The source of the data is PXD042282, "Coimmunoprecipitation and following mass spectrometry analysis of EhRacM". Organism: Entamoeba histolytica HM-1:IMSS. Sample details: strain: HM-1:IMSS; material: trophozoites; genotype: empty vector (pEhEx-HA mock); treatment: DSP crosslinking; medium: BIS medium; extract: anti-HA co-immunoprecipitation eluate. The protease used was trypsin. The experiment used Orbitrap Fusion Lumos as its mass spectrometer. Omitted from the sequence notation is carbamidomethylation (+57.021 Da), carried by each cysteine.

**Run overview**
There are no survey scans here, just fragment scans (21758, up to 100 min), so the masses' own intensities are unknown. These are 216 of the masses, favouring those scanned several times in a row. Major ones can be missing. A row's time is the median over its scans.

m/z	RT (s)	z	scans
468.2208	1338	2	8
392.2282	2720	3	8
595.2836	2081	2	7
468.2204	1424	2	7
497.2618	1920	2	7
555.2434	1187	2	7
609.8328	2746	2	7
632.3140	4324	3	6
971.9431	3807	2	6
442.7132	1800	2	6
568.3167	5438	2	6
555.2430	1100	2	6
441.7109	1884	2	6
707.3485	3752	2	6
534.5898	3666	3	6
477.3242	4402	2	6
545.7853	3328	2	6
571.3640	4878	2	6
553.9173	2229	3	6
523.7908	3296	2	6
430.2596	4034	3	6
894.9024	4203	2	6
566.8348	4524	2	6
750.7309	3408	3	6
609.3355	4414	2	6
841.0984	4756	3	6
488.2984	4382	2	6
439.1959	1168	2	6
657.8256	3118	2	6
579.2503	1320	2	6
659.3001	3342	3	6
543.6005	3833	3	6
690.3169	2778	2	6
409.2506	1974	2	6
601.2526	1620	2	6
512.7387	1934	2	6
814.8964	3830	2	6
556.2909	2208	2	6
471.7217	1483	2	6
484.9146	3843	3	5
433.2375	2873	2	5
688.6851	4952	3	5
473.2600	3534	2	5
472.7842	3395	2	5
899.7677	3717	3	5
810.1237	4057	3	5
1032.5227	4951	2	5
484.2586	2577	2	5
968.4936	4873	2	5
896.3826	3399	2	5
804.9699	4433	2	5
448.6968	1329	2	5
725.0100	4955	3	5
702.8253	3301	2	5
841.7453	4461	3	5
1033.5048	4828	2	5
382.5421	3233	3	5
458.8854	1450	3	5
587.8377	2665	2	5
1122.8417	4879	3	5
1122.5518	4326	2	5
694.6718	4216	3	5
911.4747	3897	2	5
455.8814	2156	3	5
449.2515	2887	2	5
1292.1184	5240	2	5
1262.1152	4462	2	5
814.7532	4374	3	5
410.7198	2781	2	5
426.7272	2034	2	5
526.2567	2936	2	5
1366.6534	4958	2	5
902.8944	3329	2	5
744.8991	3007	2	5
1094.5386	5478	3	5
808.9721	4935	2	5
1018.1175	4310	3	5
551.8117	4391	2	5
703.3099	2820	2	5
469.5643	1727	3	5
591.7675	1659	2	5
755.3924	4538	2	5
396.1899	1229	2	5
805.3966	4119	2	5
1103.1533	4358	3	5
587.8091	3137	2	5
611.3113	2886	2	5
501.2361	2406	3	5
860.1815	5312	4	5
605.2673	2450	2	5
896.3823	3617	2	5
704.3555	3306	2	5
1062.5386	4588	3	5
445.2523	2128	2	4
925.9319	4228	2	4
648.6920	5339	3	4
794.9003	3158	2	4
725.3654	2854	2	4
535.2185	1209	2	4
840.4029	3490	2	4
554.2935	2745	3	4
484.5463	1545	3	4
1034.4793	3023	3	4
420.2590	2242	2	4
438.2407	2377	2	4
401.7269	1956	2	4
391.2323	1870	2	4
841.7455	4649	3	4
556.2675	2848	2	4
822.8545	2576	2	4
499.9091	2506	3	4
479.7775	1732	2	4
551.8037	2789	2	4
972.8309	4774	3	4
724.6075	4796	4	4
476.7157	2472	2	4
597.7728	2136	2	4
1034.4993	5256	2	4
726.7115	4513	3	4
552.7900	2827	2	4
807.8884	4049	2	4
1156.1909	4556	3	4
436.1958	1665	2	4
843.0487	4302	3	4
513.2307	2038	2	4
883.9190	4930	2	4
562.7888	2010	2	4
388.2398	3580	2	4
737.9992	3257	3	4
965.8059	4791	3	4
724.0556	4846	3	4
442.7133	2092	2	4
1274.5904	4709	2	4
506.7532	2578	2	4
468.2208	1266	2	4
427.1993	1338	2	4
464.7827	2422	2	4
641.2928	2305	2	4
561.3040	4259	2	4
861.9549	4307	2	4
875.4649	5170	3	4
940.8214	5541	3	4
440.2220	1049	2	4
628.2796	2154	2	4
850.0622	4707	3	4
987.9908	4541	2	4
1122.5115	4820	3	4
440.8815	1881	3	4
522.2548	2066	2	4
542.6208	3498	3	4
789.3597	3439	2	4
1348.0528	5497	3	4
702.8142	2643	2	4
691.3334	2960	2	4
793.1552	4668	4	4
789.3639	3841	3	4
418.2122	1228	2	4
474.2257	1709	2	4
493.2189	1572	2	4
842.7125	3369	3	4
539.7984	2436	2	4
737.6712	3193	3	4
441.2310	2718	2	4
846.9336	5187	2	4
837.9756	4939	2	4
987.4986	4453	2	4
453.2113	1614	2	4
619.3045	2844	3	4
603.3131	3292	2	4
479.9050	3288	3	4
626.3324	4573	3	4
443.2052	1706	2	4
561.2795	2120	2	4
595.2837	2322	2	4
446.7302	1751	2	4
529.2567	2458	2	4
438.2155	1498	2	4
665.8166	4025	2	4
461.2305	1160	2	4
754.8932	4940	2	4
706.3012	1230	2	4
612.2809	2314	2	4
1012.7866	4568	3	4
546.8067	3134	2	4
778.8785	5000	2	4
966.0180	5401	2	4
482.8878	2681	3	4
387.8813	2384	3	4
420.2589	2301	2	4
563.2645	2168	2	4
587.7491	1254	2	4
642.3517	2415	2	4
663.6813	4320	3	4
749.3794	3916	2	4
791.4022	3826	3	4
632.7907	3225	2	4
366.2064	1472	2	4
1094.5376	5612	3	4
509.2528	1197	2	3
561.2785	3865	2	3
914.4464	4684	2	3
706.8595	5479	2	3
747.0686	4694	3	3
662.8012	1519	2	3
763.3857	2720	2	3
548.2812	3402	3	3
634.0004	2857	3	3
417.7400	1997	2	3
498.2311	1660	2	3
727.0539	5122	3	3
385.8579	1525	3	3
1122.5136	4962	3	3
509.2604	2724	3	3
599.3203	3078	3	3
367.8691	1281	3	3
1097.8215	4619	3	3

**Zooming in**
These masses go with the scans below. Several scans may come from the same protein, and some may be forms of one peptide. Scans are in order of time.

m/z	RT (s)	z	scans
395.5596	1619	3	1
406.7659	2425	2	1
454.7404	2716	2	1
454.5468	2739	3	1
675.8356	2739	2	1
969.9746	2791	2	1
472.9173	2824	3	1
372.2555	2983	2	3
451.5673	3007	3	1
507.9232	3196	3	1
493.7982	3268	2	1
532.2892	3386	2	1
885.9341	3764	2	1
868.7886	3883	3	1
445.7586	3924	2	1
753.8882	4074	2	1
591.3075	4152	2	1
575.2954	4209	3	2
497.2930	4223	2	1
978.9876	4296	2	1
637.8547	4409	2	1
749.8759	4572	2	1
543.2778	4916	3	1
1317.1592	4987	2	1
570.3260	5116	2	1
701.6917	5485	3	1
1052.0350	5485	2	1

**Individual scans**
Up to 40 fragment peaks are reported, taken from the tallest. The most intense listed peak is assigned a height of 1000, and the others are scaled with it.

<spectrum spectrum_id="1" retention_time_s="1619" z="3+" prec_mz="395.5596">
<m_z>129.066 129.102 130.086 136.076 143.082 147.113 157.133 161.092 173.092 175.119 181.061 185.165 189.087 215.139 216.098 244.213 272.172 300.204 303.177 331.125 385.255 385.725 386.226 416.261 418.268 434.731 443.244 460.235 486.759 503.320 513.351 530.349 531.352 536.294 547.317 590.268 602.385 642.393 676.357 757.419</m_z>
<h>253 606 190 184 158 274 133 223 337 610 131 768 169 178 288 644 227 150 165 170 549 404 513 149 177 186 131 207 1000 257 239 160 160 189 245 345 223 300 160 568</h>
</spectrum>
Marked peaks: 175.119 y1+ | 185.165 a2+ | 331.125 internal SQD | 385.255 y3+ | 434.731 y7-NH3++ | 443.244 y7++ | 486.759 y8++ | 513.351 y4+ | 536.294 y9++ | 642.393 y5+ | 757.419 y6+
Peptide: LVSQDEKPIR
Est. probability: 0.99
From: Protein SEY1 homolog 1 (EHI_012280, C4LTM1)

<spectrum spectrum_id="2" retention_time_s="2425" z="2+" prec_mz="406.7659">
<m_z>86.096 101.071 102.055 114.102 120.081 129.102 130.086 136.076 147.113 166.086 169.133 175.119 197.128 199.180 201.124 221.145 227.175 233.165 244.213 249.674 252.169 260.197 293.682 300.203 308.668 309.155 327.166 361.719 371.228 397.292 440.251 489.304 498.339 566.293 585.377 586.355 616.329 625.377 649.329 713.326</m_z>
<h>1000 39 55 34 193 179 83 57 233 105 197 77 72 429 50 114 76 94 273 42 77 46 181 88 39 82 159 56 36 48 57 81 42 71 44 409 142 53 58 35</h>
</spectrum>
Marked peaks: 86.096 imm(L/I) | 101.071 imm(Q) | 129.102 y1-H2O+ | 130.086 y1-NH3+ | 147.113 y1+ | 199.180 a2+ | 227.175 b2+ | 260.197 y2+ | 293.682 y5++ | 309.155 internal PTQ-H2O | 327.166 internal PTQ | 371.228 y3-NH3+ | 440.251 internal IPTQ | 489.304 y4+ | 586.355 y5+
Peptide: IIPTQIK
Est. probability: 0.95
From: AP5B1 C-terminal domain-containing protein (EHI_023480, C4LUQ7)

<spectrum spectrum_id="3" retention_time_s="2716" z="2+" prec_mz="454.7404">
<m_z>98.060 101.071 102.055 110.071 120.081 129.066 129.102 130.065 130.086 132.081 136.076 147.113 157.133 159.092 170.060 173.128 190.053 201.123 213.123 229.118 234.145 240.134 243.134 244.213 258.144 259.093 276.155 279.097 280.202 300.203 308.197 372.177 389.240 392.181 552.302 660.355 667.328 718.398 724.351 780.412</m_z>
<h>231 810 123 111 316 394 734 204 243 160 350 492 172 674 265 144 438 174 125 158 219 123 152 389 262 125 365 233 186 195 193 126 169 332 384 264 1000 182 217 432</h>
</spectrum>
Marked peaks: 101.071 a2+ | 102.055 imm(E) | 129.066 b2+ | 129.102 y1-H2O+ | 130.086 y1-NH3+ | 136.076 imm(Y) | 147.113 y1+ | 201.123 internal ID-CO | 229.118 internal ID | 243.134 internal IE | 258.144 y2-H2O+ | 276.155 y2+ | 279.097 internal DY | 389.240 y3+ | 392.181 internal IDY | 552.302 y4+ | 667.328 y5+ | 780.412 y6+
Peptide: GAIDYIEK
Est. probability: 0.99
From: AP5B1 C-terminal domain-containing protein (EHI_023480, C4LUQ7)

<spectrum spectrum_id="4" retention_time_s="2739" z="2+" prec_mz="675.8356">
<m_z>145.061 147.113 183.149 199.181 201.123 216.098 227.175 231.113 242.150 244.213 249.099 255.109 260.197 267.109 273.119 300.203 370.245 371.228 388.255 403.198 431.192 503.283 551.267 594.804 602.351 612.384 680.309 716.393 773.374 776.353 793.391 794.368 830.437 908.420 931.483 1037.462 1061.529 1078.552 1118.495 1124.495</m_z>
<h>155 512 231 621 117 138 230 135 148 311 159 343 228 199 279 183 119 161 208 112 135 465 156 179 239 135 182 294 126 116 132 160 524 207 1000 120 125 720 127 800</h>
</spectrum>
Marked peaks: 147.113 y1+ | 199.181 a2+ | 227.175 b2+ | 551.267 y5+ | 680.309 y6+ | 793.391 y7+ | 908.420 y8+ | 1037.462 y9+ | 1124.495 y10+
Peptide: LLSEDIESSTEK
Est. probability: 0.99
From: AP5B1 C-terminal domain-containing protein (EHI_023480, C4LUQ7)
Probably mixed in: GSQFTNNVDQLK/2 at m/z 675.84, with 145.061 b2+ | 260.197 y2+ | 273.119 b3+ | 388.255 y3+ | 503.283 y4+ | 602.351 y5+ | 716.393 y6+ | 830.437 y7+ | 931.483 y8+ | 1078.552 y9+

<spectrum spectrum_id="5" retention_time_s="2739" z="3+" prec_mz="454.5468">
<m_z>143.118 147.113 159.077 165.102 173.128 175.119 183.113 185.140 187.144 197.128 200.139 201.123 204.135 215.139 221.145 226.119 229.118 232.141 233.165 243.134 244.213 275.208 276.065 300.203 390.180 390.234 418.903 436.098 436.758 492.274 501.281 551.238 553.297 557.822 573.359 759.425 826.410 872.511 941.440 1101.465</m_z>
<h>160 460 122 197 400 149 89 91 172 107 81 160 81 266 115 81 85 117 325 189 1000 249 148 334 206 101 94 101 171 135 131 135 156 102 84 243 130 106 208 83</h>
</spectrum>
Marked peaks: 147.113 y1+ | 233.165 a2+ | 275.208 y2+ | 390.234 y3+ | 436.098 internal CDC | 551.238 y8++ | 553.297 y4+ | 826.410 y6+ | 941.440 y7+ | 1101.465 y8+
Peptide: IFCDCLYDKK
Est. probability: 0.99
From: Protein SEY1 homolog 1 (EHI_012280, C4LTM1)

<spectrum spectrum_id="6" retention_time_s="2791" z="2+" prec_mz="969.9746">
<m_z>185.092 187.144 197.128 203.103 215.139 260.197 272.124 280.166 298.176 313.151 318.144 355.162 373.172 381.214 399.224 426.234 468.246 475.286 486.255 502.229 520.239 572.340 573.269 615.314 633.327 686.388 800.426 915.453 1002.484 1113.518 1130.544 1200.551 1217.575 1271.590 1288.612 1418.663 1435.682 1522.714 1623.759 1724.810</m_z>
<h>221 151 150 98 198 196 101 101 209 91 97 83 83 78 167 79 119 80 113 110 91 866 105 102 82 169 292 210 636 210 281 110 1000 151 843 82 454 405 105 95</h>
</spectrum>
Marked peaks: 185.092 internal PS | 187.144 a2+ | 197.128 b2-H2O+ | 203.103 internal TT | 215.139 b2+ | 260.197 y2+ | 298.176 b3-H2O+ | 313.151 internal PSQ | 399.224 b4-H2O+ | 426.234 internal PSQI | 475.286 y4+ | 486.255 b5-H2O+ | 572.340 y5+ | 633.327 b6-H2O+ | 686.388 y6+ | 800.426 y7+ | 915.453 y8+ | 1002.484 y9+ | 1113.518 y10-NH3+ | 1130.544 y10+ | 1200.551 y11-NH3+ | 1217.575 y11+ | 1271.590 y12-NH3+ | 1288.612 y12+ | 1418.663 y13-NH3+ | 1435.682 y13+ | 1522.714 y14+ | 1623.759 y15+ | 1724.810 y16+
Peptide: ITTTSFASQSDNNPSQIK
Est. probability: 0.99
From: AP5B1 C-terminal domain-containing protein (EHI_023480, C4LUQ7)

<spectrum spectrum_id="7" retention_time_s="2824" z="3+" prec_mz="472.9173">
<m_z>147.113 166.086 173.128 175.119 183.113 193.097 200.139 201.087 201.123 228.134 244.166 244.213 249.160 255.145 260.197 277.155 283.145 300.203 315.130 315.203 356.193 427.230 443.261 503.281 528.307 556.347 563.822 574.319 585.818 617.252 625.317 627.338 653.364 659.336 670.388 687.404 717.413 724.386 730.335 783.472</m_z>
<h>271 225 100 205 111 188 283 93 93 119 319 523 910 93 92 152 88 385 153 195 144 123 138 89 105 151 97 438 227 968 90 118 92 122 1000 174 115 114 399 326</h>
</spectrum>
Marked peaks: 147.113 y1+ | 260.197 y2+ | 315.130 internal AEN | 503.281 y4+ | 574.319 y5+ | 617.252 b5+ | 687.404 y6+ | 730.335 b6+
Peptide: TRDEDIIAENIK
Est. probability: 0.99
From: Protein SEY1 homolog 1 (EHI_012280, C4LTM1)
Probably mixed in: YLNIQAPK/2 at m/z 473.77, with 244.166 y2+ | 277.155 b2+ | 315.203 y3+ | 443.261 y4+ | 556.347 y5+ | 670.388 y6+ | 783.472 y7+

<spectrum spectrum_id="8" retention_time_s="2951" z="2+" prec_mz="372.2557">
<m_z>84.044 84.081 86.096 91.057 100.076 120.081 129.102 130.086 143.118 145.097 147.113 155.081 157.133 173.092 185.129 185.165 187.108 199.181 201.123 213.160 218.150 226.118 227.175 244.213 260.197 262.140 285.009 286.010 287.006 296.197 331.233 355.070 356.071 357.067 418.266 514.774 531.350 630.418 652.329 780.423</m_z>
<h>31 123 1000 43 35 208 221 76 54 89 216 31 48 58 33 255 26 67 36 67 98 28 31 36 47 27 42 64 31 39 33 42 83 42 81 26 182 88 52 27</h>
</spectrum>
Marked peaks: 84.081 imm(K-NH3) | 86.096 imm(L/I) | 129.102 y1-H2O+ | 130.086 y1-NH3+ | 147.113 y1+ | 157.133 internal IA-CO | 185.129 internal IA | 185.165 a2+ | 201.123 y2-NH3+ | 213.160 b2+ | 218.150 y2+ | 331.233 y3+ | 418.266 y4+ | 531.350 y5+ | 630.418 y6+
Peptide: IVISIAK
Est. probability: 0.99
From: AP5B1 C-terminal domain-containing protein (EHI_023480, C4LUQ7)

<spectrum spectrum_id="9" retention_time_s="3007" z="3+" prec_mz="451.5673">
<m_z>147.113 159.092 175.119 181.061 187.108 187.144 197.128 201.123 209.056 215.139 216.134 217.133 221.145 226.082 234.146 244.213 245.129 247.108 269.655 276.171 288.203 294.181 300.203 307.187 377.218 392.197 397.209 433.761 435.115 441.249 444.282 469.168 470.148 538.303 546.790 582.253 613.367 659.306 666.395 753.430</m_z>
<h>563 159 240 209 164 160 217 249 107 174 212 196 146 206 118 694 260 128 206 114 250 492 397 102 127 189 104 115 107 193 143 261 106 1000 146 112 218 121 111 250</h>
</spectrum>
Marked peaks: 147.113 y1+ | 201.123 internal LS | 216.134 internal SK | 217.133 internal PF-CO | 226.082 b2-NH3+ | 245.129 internal PF | 269.655 y4++ | 276.171 y2-H2O+ | 294.181 y2+ | 377.218 y6++ | 392.197 internal PFF | 433.761 y7++ | 441.249 y3+ | 469.168 b4-H2O+ | 470.148 b4-NH3+ | 538.303 y4+ | 546.790 y9-H2O++ | 582.253 b5-H2O+ | 666.395 y5+ | 753.430 y6+
Peptide: QNEDLSKPFFK
Est. probability: 0.99
From: Protein SEY1 homolog 1 (EHI_012280, C4LTM1)

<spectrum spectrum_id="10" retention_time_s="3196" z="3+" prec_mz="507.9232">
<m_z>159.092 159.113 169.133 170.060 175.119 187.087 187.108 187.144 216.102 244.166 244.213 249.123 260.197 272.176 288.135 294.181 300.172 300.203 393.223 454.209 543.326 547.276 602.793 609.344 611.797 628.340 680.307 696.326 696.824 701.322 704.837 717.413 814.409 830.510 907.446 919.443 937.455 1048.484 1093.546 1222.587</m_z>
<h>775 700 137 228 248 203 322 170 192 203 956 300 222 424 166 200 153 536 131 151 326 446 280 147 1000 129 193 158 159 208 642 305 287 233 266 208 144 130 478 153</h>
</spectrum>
Marked peaks: 159.092 imm(W) | 159.113 internal SV-CO | 187.108 internal SV | 272.176 a2+ | 294.181 y2+ | 300.172 b2+ | 454.209 y3+ | 547.276 y9++ | 602.793 y10-H2O++ | 611.797 y10++ | 680.307 y5+ | 696.326 y11-NH3++ | 696.824 y11-NH3++ M+1 | 704.837 y11++ | 907.446 y7+ | 1093.546 y9+ | 1222.587 y10+
Peptide: IWESVARPECFK
Est. probability: 0.99
From: Protein SEY1 homolog 1 (EHI_012280, C4LTM1)

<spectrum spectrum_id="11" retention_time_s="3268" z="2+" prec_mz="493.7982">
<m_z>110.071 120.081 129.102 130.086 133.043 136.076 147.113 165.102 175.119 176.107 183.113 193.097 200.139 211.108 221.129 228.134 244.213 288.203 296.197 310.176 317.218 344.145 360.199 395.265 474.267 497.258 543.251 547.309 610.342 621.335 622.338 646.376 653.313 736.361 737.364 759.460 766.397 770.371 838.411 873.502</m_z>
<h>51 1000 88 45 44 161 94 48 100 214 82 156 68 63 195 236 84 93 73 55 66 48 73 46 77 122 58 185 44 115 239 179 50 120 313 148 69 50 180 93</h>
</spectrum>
Marked peaks: 129.102 y1-H2O+ | 130.086 y1-NH3+ | 147.113 y1+ | 200.139 a2+ | 211.108 b2-NH3+ | 228.134 b2+ | 317.218 y3+ | 547.309 y5+ | 646.376 y6+ | 759.460 y7+ | 873.502 y8+
Peptide: LNIVTEGLK
Est. probability: 0.99
From: AP5B1 C-terminal domain-containing protein (EHI_023480, C4LUQ7)

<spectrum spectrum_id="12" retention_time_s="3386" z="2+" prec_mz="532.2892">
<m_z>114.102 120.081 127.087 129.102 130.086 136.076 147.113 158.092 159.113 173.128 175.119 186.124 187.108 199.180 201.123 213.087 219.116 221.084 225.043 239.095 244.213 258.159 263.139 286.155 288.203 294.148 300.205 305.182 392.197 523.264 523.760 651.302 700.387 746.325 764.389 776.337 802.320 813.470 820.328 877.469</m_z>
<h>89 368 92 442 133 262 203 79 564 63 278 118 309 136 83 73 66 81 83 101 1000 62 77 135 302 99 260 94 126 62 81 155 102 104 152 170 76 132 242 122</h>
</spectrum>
Marked peaks: 129.102 y1-H2O+ | 130.086 y1-NH3+ | 147.113 y1+ | 159.113 a2+ | 187.108 b2+ | 294.148 y2+ | 651.302 y5+ | 700.387 y6-CH4SO+ | 764.389 y6+ | 813.470 y7-CH4SO+ | 877.469 y7+
Peptide: SVLLEDIM(ox)K
Est. probability: 0.99
From: Protein SEY1 homolog 1 (EHI_012280, C4LTM1)

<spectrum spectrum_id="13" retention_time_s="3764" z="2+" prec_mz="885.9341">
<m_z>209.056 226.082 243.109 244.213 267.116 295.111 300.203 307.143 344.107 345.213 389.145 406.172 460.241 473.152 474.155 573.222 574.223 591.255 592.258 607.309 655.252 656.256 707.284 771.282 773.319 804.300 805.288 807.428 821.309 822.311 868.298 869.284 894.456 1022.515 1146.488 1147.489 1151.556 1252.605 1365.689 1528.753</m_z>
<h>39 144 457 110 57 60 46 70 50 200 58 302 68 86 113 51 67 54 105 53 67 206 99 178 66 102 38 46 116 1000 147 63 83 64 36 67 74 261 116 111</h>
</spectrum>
Marked peaks: 226.082 b2-NH3+ | 243.109 b2+ | 345.213 y3+ | 389.145 b3-NH3+ | 406.172 b3+ | 460.241 y4+ | 607.309 y5+ | 807.428 y7+ | 894.456 y8+ | 1022.515 y9+ | 1151.556 y10+ | 1252.605 y11+ | 1365.689 y12+ | 1528.753 y13+
Peptide: NQYITEQSSLFDPTK
Est. probability: 0.99
From: Protein SEY1 homolog 1 (EHI_012280, C4LTM1)

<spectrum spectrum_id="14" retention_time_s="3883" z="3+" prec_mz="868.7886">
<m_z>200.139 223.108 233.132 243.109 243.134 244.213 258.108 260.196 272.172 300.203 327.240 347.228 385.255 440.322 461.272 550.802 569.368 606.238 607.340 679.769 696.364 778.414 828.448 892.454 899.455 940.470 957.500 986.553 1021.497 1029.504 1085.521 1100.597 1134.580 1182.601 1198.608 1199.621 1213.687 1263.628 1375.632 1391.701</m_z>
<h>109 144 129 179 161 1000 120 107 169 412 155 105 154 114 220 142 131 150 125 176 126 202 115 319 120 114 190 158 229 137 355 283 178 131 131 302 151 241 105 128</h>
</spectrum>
Marked peaks: 260.196 y2+ | 327.240 b3+ | 347.228 y3+ | 440.322 b4+ | 461.272 y4+ | 550.802 b10++ | 569.368 b5+ | 607.340 b11++ | 778.414 y7+ | 892.454 y8+ | 957.500 y9-CH4SO+ | 986.553 b9+ | 1021.497 y9+ | 1100.597 b10+ | 1134.580 y10+ | 1199.621 y11-CH4SO+ | 1213.687 b11+ | 1263.628 y11+ | 1391.701 y12+
Peptide: KVVIETTSQNLQELENGM(ox)INSLK
Est. probability: 0.99
From: Protein SEY1 homolog 1 (EHI_012280, C4LTM1)
Probably mixed in: M(ox)IKPGSDIGNVNYLGEGDNIDIPR/3 at m/z 868.43, with 272.172 y2+ | 385.255 y3+ | 899.455 y8+ | 1029.504 b10+ | 1085.521 y10+ | 1198.608 y11+

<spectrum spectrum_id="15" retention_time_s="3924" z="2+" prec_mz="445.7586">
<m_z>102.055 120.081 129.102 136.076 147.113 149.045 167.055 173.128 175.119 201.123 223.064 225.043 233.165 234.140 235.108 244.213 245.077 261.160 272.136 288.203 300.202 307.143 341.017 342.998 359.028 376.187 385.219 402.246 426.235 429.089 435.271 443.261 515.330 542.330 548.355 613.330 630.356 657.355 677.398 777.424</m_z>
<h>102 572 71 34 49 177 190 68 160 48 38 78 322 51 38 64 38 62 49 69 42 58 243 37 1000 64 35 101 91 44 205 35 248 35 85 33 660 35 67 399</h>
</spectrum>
Marked peaks: 120.081 imm(F) | 175.119 y1+ | 233.165 a2+ | 261.160 b2+ | 272.136 y2-NH3+ | 376.187 b3+ | 385.219 y3-NH3+ | 402.246 y3+ | 515.330 y4+ | 613.330 y5-NH3+ | 630.356 y5+ | 777.424 y6+
Peptide: IFDILNR
Est. probability: 0.99
From: AP5B1 C-terminal domain-containing protein (EHI_023480, C4LUQ7)
Probably mixed in: KSLNVDELFIR/3 at m/z 445.25, with 288.203 y2+ | 435.271 y3+ | 443.261 b4+ | 542.330 b5+ | 548.355 y4+ | 657.355 b6+ | 677.398 y5+

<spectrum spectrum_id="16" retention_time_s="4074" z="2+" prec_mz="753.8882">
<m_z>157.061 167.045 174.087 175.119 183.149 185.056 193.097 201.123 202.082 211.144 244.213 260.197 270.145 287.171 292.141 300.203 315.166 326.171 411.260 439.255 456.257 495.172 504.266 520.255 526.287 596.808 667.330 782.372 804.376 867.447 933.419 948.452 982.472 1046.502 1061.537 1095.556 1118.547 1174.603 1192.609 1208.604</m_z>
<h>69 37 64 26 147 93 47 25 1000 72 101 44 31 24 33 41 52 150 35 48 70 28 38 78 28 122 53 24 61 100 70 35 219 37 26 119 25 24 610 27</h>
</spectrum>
Marked peaks: 174.087 a2+ | 183.149 internal IP-CO | 185.056 b2-NH3+ | 201.123 internal IS | 202.082 b2+ | 211.144 internal IP | 260.197 y2+ | 287.171 a3+ | 315.166 b3+ | 326.171 internal PLD | 439.255 internal IPLD | 495.172 internal SYDE | 504.266 y4+ | 526.287 internal PLDIS | 596.808 y10++ | 667.330 y5+ | 867.447 y7+ | 982.472 y8+ | 1095.556 y9+ | 1174.603 y10-H2O+ | 1192.609 y10+
Peptide: SNIPLDISYDEIK
Est. probability: 0.99
From: AP5B1 C-terminal domain-containing protein (EHI_023480, C4LUQ7)

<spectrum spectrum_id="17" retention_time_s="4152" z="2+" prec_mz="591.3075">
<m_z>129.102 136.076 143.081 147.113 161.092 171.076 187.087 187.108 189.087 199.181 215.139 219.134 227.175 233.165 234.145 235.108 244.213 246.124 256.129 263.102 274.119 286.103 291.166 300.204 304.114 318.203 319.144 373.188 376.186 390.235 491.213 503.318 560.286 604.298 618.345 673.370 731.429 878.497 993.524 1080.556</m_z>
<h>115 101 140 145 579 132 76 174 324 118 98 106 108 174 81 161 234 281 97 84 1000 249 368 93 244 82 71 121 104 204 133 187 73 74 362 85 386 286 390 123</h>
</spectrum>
Marked peaks: 129.102 y1-H2O+ | 147.113 y1+ | 161.092 a2+ | 171.076 b2-H2O+ | 189.087 b2+ | 234.145 y2+ | 235.108 internal DF-CO | 263.102 internal DF | 286.103 b3-H2O+ | 291.166 y3+ | 304.114 b3+ | 376.186 internal DFL | 390.235 y4+ | 491.213 internal DFLD | 503.318 y5+ | 618.345 y6+ | 731.429 y7+ | 878.497 y8+ | 993.524 y9+ | 1080.556 y10+
Peptide: TSDFLDLVGSK
Est. probability: 0.99
From: AP5B1 C-terminal domain-containing protein (EHI_023480, C4LUQ7)

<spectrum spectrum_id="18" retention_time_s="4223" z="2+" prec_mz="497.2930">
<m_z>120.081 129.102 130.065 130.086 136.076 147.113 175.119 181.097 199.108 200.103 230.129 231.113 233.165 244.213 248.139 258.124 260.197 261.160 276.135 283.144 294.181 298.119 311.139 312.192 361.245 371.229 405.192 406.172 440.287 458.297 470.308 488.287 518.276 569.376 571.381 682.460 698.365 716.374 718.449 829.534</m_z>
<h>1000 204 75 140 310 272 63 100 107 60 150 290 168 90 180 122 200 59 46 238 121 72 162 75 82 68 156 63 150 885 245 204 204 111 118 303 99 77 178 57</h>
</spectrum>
Marked peaks: 120.081 imm(F) | 129.102 y1-H2O+ | 130.086 y1-NH3+ | 147.113 y1+ | 181.097 internal PT-H2O | 199.108 internal PT | 233.165 internal FI-CO | 248.139 a2+ | 258.124 b2-H2O+ | 260.197 y2+ | 261.160 internal FI | 276.135 b2+ | 294.181 internal IPT-H2O | 312.192 internal IPT | 361.245 y3+ | 405.192 b3-H2O+ | 406.172 b3-NH3+ | 440.287 y4-H2O+ | 458.297 y4+ | 488.287 precursor-H2O++ | 518.276 b4-H2O+ | 571.381 y5+ | 716.374 b6-H2O+ | 718.449 y6+
Peptide: QFFIPTIK
Est. probability: 0.99
From: AP5B1 C-terminal domain-containing protein (EHI_023480, C4LUQ7)
Probably mixed in: YFLVPVVR/2 at m/z 496.80, with 175.119 y1+ | 311.139 b2+ | 470.308 y4+ | 569.376 y5+ | 682.460 y6+ | 829.534 y7+

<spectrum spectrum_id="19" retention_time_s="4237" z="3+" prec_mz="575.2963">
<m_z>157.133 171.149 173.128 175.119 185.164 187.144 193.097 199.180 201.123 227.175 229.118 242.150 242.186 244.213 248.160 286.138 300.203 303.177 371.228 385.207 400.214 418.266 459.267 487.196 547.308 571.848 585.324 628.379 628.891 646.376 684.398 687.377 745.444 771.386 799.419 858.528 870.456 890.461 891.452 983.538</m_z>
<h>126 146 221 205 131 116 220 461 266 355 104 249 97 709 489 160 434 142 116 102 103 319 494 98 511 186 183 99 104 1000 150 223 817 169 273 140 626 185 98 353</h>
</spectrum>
Marked peaks: 173.128 a2+ | 175.119 y1+ | 201.123 b2+ | 303.177 y3+ | 459.267 y5+ | 687.377 y7+ | 890.461 b8+
Peptide: ISLKDFEGM(ox)IDGVAGR
Est. probability: 0.90
From: AP5B1 C-terminal domain-containing protein (EHI_023480, C4LUQ7)

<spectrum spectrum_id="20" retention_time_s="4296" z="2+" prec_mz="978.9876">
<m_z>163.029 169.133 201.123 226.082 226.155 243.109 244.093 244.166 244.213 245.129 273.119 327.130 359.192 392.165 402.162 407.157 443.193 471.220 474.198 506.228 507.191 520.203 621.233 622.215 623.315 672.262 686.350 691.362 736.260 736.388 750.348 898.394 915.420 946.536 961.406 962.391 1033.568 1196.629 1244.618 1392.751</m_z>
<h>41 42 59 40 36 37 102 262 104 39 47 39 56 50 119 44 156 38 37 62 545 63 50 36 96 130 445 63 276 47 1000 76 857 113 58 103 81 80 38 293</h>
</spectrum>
Marked peaks: 273.119 b3+ | 402.162 b4+ | 623.315 y5+ | 946.536 y8+ | 1033.568 y9+ | 1196.629 y10+ | 1392.751 y12+
Peptide: SANEYPVYSPIISFNQK
Est. probability: 0.99
From: AP5B1 C-terminal domain-containing protein (EHI_023480, C4LUQ7)

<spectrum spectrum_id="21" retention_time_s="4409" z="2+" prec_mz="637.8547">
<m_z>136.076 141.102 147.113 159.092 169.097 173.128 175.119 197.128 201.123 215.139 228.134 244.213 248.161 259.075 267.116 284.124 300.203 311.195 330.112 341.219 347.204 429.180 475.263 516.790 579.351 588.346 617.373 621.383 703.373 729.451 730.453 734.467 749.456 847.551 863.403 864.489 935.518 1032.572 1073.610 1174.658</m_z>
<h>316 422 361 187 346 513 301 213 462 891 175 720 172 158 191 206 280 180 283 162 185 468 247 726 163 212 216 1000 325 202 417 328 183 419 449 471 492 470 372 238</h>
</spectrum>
Marked peaks: 147.113 y1+ | 215.139 a2+ | 248.161 y2+ | 284.124 internal PAD | 516.790 y10++ | 579.351 y5+ | 749.456 y7+ | 864.489 y8+ | 935.518 y9+ | 1032.572 y10+
Peptide: EIPADGLALFTK
Est. probability: 0.99
From: Protein SEY1 homolog 1 (EHI_012280, C4LTM1)

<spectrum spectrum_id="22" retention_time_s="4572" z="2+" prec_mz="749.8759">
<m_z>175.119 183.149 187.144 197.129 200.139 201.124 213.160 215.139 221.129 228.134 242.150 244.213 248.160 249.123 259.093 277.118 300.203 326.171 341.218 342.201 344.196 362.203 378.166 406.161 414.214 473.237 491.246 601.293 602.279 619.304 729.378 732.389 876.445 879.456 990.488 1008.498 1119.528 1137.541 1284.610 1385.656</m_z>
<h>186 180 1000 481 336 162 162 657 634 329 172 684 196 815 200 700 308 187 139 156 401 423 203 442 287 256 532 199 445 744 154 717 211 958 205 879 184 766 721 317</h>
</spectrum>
Marked peaks: 187.144 a2+ | 197.129 b2-H2O+ | 215.139 b2+ | 221.129 internal TF-CO | 242.150 internal IQ | 248.160 y2+ | 249.123 internal TF | 259.093 internal EE | 277.118 internal FE | 344.196 b3-H2O+ | 362.203 b3+ | 378.166 internal TFE | 406.161 internal FEE | 473.237 b4-H2O+ | 491.246 b4+ | 601.293 y5-H2O+ | 602.279 b5-H2O+ | 619.304 y5+ | 732.389 y6+ | 879.456 y7+ | 990.488 b8-H2O+ | 1008.498 b8+ | 1119.528 b9-H2O+ | 1137.541 b9+ | 1284.610 y10+ | 1385.656 y11+
Peptide: ITFEEFIQENTK
Est. probability: 0.99
From: Protein SEY1 homolog 1 (EHI_012280, C4LTM1)

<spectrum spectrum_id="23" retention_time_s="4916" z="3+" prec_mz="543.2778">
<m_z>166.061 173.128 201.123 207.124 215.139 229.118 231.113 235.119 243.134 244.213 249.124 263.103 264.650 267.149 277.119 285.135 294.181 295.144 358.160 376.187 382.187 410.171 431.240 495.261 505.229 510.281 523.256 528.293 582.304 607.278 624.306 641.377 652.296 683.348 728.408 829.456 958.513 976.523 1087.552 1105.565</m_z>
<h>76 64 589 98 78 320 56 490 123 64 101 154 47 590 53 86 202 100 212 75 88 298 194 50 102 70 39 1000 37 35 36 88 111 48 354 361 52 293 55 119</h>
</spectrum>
Marked peaks: 173.128 internal SL-CO | 201.123 internal SL | 207.124 internal PH-CO | 215.139 internal LE-CO | 229.118 internal DL | 231.113 internal FT-H2O | 235.119 internal PH | 243.134 internal LE | 249.124 internal FT | 263.103 internal FD | 264.650 y4++ | 267.149 a2+ | 277.119 internal EF | 285.135 internal HF | 294.181 y2+ | 295.144 b2+ | 358.160 internal DLE | 376.187 internal FDL | 382.187 internal PHF | 410.171 b3+ | 431.240 y3+ | 495.261 a4+ | 505.229 internal FDLE | 510.281 y4-H2O+ | 523.256 b4+ | 528.293 y4+ | 624.306 a5+ | 641.377 y5+ | 652.296 b5+ | 728.408 y6+ | 829.456 y7+ | 958.513 y8-H2O+ | 976.523 y8+ | 1087.552 y9-H2O+ | 1105.565 y9+
Peptide: FFDLEFTSLPHFK
Est. probability: 0.99
From: Protein SEY1 homolog 1 (EHI_012280, C4LTM1)

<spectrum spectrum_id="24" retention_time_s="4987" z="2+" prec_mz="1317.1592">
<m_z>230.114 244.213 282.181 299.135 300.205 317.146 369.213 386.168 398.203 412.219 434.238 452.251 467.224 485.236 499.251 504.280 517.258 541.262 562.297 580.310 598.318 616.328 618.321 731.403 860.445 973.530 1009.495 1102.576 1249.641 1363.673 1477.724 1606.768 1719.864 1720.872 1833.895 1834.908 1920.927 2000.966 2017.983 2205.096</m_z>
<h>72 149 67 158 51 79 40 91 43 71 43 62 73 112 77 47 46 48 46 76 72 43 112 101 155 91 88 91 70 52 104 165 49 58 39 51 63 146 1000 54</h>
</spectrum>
Marked peaks: 230.114 internal TQ | 299.135 internal PSN | 317.146 internal STQ | 398.203 internal VPSN | 412.219 b4-H2O+ | 499.251 b5-H2O+ | 504.280 y4+ | 517.258 b5+ | 541.262 internal PSNIE | 598.318 b6-H2O+ | 616.328 b6+ | 618.321 y5+ | 731.403 y6+ | 860.445 y7+ | 973.530 y8+ | 1009.495 y17++ | 1102.576 y9+ | 1249.641 y10+ | 1363.673 y11+ | 1477.724 y12+ | 1606.768 y13+ | 1719.864 y14+ | 1720.872 y14+ M+1 | 1833.895 y15+ | 1834.908 y15+ M+1 | 1920.927 y16+ | 2000.966 y17-NH3+ | 2017.983 y17+
Peptide: ISTQSVPSNIENNFEIEINTLDR
Est. probability: 0.99
From: Protein SEY1 homolog 1 (EHI_012280, C4LTM1)

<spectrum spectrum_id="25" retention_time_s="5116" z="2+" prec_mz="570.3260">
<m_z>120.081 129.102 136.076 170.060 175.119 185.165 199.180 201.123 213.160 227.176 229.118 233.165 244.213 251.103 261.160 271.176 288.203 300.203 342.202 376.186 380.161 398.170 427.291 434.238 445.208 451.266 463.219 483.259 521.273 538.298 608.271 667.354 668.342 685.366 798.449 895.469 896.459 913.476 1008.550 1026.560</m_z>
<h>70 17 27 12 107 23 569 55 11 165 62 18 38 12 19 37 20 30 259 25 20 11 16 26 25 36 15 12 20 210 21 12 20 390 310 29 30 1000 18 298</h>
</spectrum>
Marked peaks: 120.081 imm(F) | 136.076 imm(Y) | 175.119 y1+ | 199.180 a2+ | 201.123 internal LD-CO | 227.176 b2+ | 229.118 internal LD | 233.165 internal LF-CO | 251.103 internal SY | 261.160 internal LF | 271.176 y2-NH3+ | 288.203 y2+ | 342.202 b3+ | 376.186 internal DLF | 380.161 internal FSY-H2O | 398.170 internal FSY | 434.238 y3-NH3+ | 451.266 y3+ | 463.219 internal DLFS | 521.273 y4-NH3+ | 538.298 y4+ | 667.354 y5-H2O+ | 668.342 y5-NH3+ | 685.366 y5+ | 798.449 y6+ | 895.469 y7-H2O+ | 913.476 y7+ | 1008.550 y8-H2O+ | 1026.560 y8+
Peptide: ILDLFSYIR
Est. probability: 0.99
From: Protein SEY1 homolog 1 (EHI_012280, C4LTM1)

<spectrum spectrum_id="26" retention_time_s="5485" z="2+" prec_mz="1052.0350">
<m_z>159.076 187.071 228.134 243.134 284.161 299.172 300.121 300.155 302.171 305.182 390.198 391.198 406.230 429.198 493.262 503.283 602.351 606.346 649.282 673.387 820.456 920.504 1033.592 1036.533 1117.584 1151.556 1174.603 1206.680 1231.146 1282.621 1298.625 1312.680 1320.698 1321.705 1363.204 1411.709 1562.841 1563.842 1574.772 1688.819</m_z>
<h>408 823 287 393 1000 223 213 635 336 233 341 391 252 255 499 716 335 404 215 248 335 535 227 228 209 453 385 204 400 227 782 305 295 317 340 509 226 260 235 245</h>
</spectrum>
Marked peaks: 284.161 b3-H2O+ | 302.171 b3+ | 390.198 y3+ | 391.198 internal LNY | 503.283 y4+ | 602.351 y5+ | 673.387 y6+ | 820.456 y7+ | 1036.533 y9+ | 1151.556 y10+ | 1298.625 y11+ | 1411.709 y12+ | 1574.772 y13+ | 1688.819 y14+
Peptide: STLLNYLFDTDFAVLNEK
Est. probability: 0.99
From: Protein SEY1 homolog 1 (EHI_012280, C4LTM1)
Probably mixed in: DALETYLNALEEDINKDTAITNVLSTSAK/3 at m/z 1051.53, with 187.071 b2+ | 300.155 b3+ | 305.182 y3+ | 406.230 y4+ | 429.198 b4+ | 493.262 y5+ | 606.346 y6+ | 920.504 y9+ | 1033.592 y10+ | 1320.698 y13+ | 1562.841 y15+

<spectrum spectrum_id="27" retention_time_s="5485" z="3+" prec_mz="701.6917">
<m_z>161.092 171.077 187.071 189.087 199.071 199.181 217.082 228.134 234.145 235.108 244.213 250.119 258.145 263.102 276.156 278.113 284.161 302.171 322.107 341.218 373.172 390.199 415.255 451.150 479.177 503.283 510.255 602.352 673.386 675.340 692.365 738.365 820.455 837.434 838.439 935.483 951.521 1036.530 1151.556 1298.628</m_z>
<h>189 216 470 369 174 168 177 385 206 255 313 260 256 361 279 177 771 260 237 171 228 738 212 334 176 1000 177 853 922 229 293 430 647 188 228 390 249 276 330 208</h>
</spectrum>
Same neutral mass as scan 26, in a different charge state and at about the same time. Shared peaks include that scan's y3+, y4+, y5+, y6+, y7+, y9+, y10+ and y11+.
Marked peaks: 161.092 a2+ | 171.077 b2-H2O+ | 189.087 b2+ | 199.071 internal DT-H2O | 217.082 internal DT | 228.134 internal LN | 235.108 internal FD-CO | 250.119 internal NY-CO | 258.145 y2-H2O+ | 263.102 internal FD | 276.156 y2+ | 278.113 internal NY | 284.161 b3-H2O+ | 302.171 b3+ | 341.218 internal LLN | 373.172 y3-NH3+ | 390.199 y3+ | 415.255 b4+ | 479.177 internal FDTD | 503.283 y4+ | 510.255 y9-NH3++ | 602.352 y5+ | 673.386 y6+ | 675.340 b6-NH3+ | 692.365 b6+ | 820.455 y7+ | 935.483 y8+ | 1036.530 y9+ | 1151.556 y10+ | 1298.628 y11+
Peptide: STLLNYLFDTDFAVLNEK
Est. probability: 0.99
From: Protein SEY1 homolog 1 (EHI_012280, C4LTM1)

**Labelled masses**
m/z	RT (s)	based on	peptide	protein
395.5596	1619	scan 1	LVSQDEKPIR	EHI_012280
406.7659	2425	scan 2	IIPTQIK	AP5B1 C-terminal domain-containing protein (C4LUQ7)
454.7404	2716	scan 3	GAIDYIEK	AP5B1 C-terminal domain-containing protein (C4LUQ7)
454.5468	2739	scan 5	IFCDCLYDKK	EHI_012280
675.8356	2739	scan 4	LLSEDIESSTEK	AP5B1 C-terminal domain-containing protein (C4LUQ7)
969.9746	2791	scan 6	ITTTSFASQSDNNPSQIK	AP5B1 C-terminal domain-containing protein (C4LUQ7)
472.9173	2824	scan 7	TRDEDIIAENIK	EHI_012280
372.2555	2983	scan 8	IVISIAK	AP5B1 C-terminal domain-containing protein (C4LUQ7)
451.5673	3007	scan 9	QNEDLSKPFFK	EHI_012280
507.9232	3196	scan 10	IWESVARPECFK	EHI_012280
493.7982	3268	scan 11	LNIVTEGLK	AP5B1 C-terminal domain-containing protein (C4LUQ7)
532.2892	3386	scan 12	SVLLEDIM(ox)K	EHI_012280
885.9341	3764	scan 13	NQYITEQSSLFDPTK	EHI_012280
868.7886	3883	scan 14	KVVIETTSQNLQELENGM(ox)INSLK	EHI_012280
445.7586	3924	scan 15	IFDILNR	AP5B1 C-terminal domain-containing protein (C4LUQ7)
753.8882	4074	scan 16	SNIPLDISYDEIK	AP5B1 C-terminal domain-containing protein (C4LUQ7)
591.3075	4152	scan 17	TSDFLDLVGSK	AP5B1 C-terminal domain-containing protein (C4LUQ7)
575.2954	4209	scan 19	ISLKDFEGM(ox)IDGVAGR	AP5B1 C-terminal domain-containing protein (C4LUQ7)
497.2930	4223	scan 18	QFFIPTIK	AP5B1 C-terminal domain-containing protein (C4LUQ7)
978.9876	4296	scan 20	SANEYPVYSPIISFNQK	AP5B1 C-terminal domain-containing protein (C4LUQ7)
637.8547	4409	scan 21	EIPADGLALFTK	EHI_012280
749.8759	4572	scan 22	ITFEEFIQENTK	EHI_012280
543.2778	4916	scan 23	FFDLEFTSLPHFK	EHI_012280
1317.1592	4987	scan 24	ISTQSVPSNIENNFEIEINTLDR	EHI_012280
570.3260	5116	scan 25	ILDLFSYIR	EHI_012280
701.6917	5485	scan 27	STLLNYLFDTDFAVLNEK	EHI_012280
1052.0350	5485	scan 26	STLLNYLFDTDFAVLNEK	EHI_012280

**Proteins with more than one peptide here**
- Scans 1, 5, 7, 9, 10, 12, 13, 14, 21, 22, 23, 24, 25, 26 and 27: 14 peptides of Protein SEY1 homolog 1 (EHI_012280, C4LTM1). These scans cover residues 45-56, 107-118, 140-157, 271-291, 298-310, 343-354, 413-422, 481-495, 517-539, 589-611, 668-678, 686-694 and 900-909 of its 959 residues.
- Scans 2, 3, 4, 6, 8, 11, 15, 16, 17, 18, 19 and 20: 12 peptides of AP5B1 C-terminal domain-containing protein (EHI_023480, C4LUQ7). These scans cover residues 79-85, 177-184, 215-249, 403-410, 577-587, 598-604, 608-619, 635-650, 811-819, 856-868 and 904-910 of its 938 residues.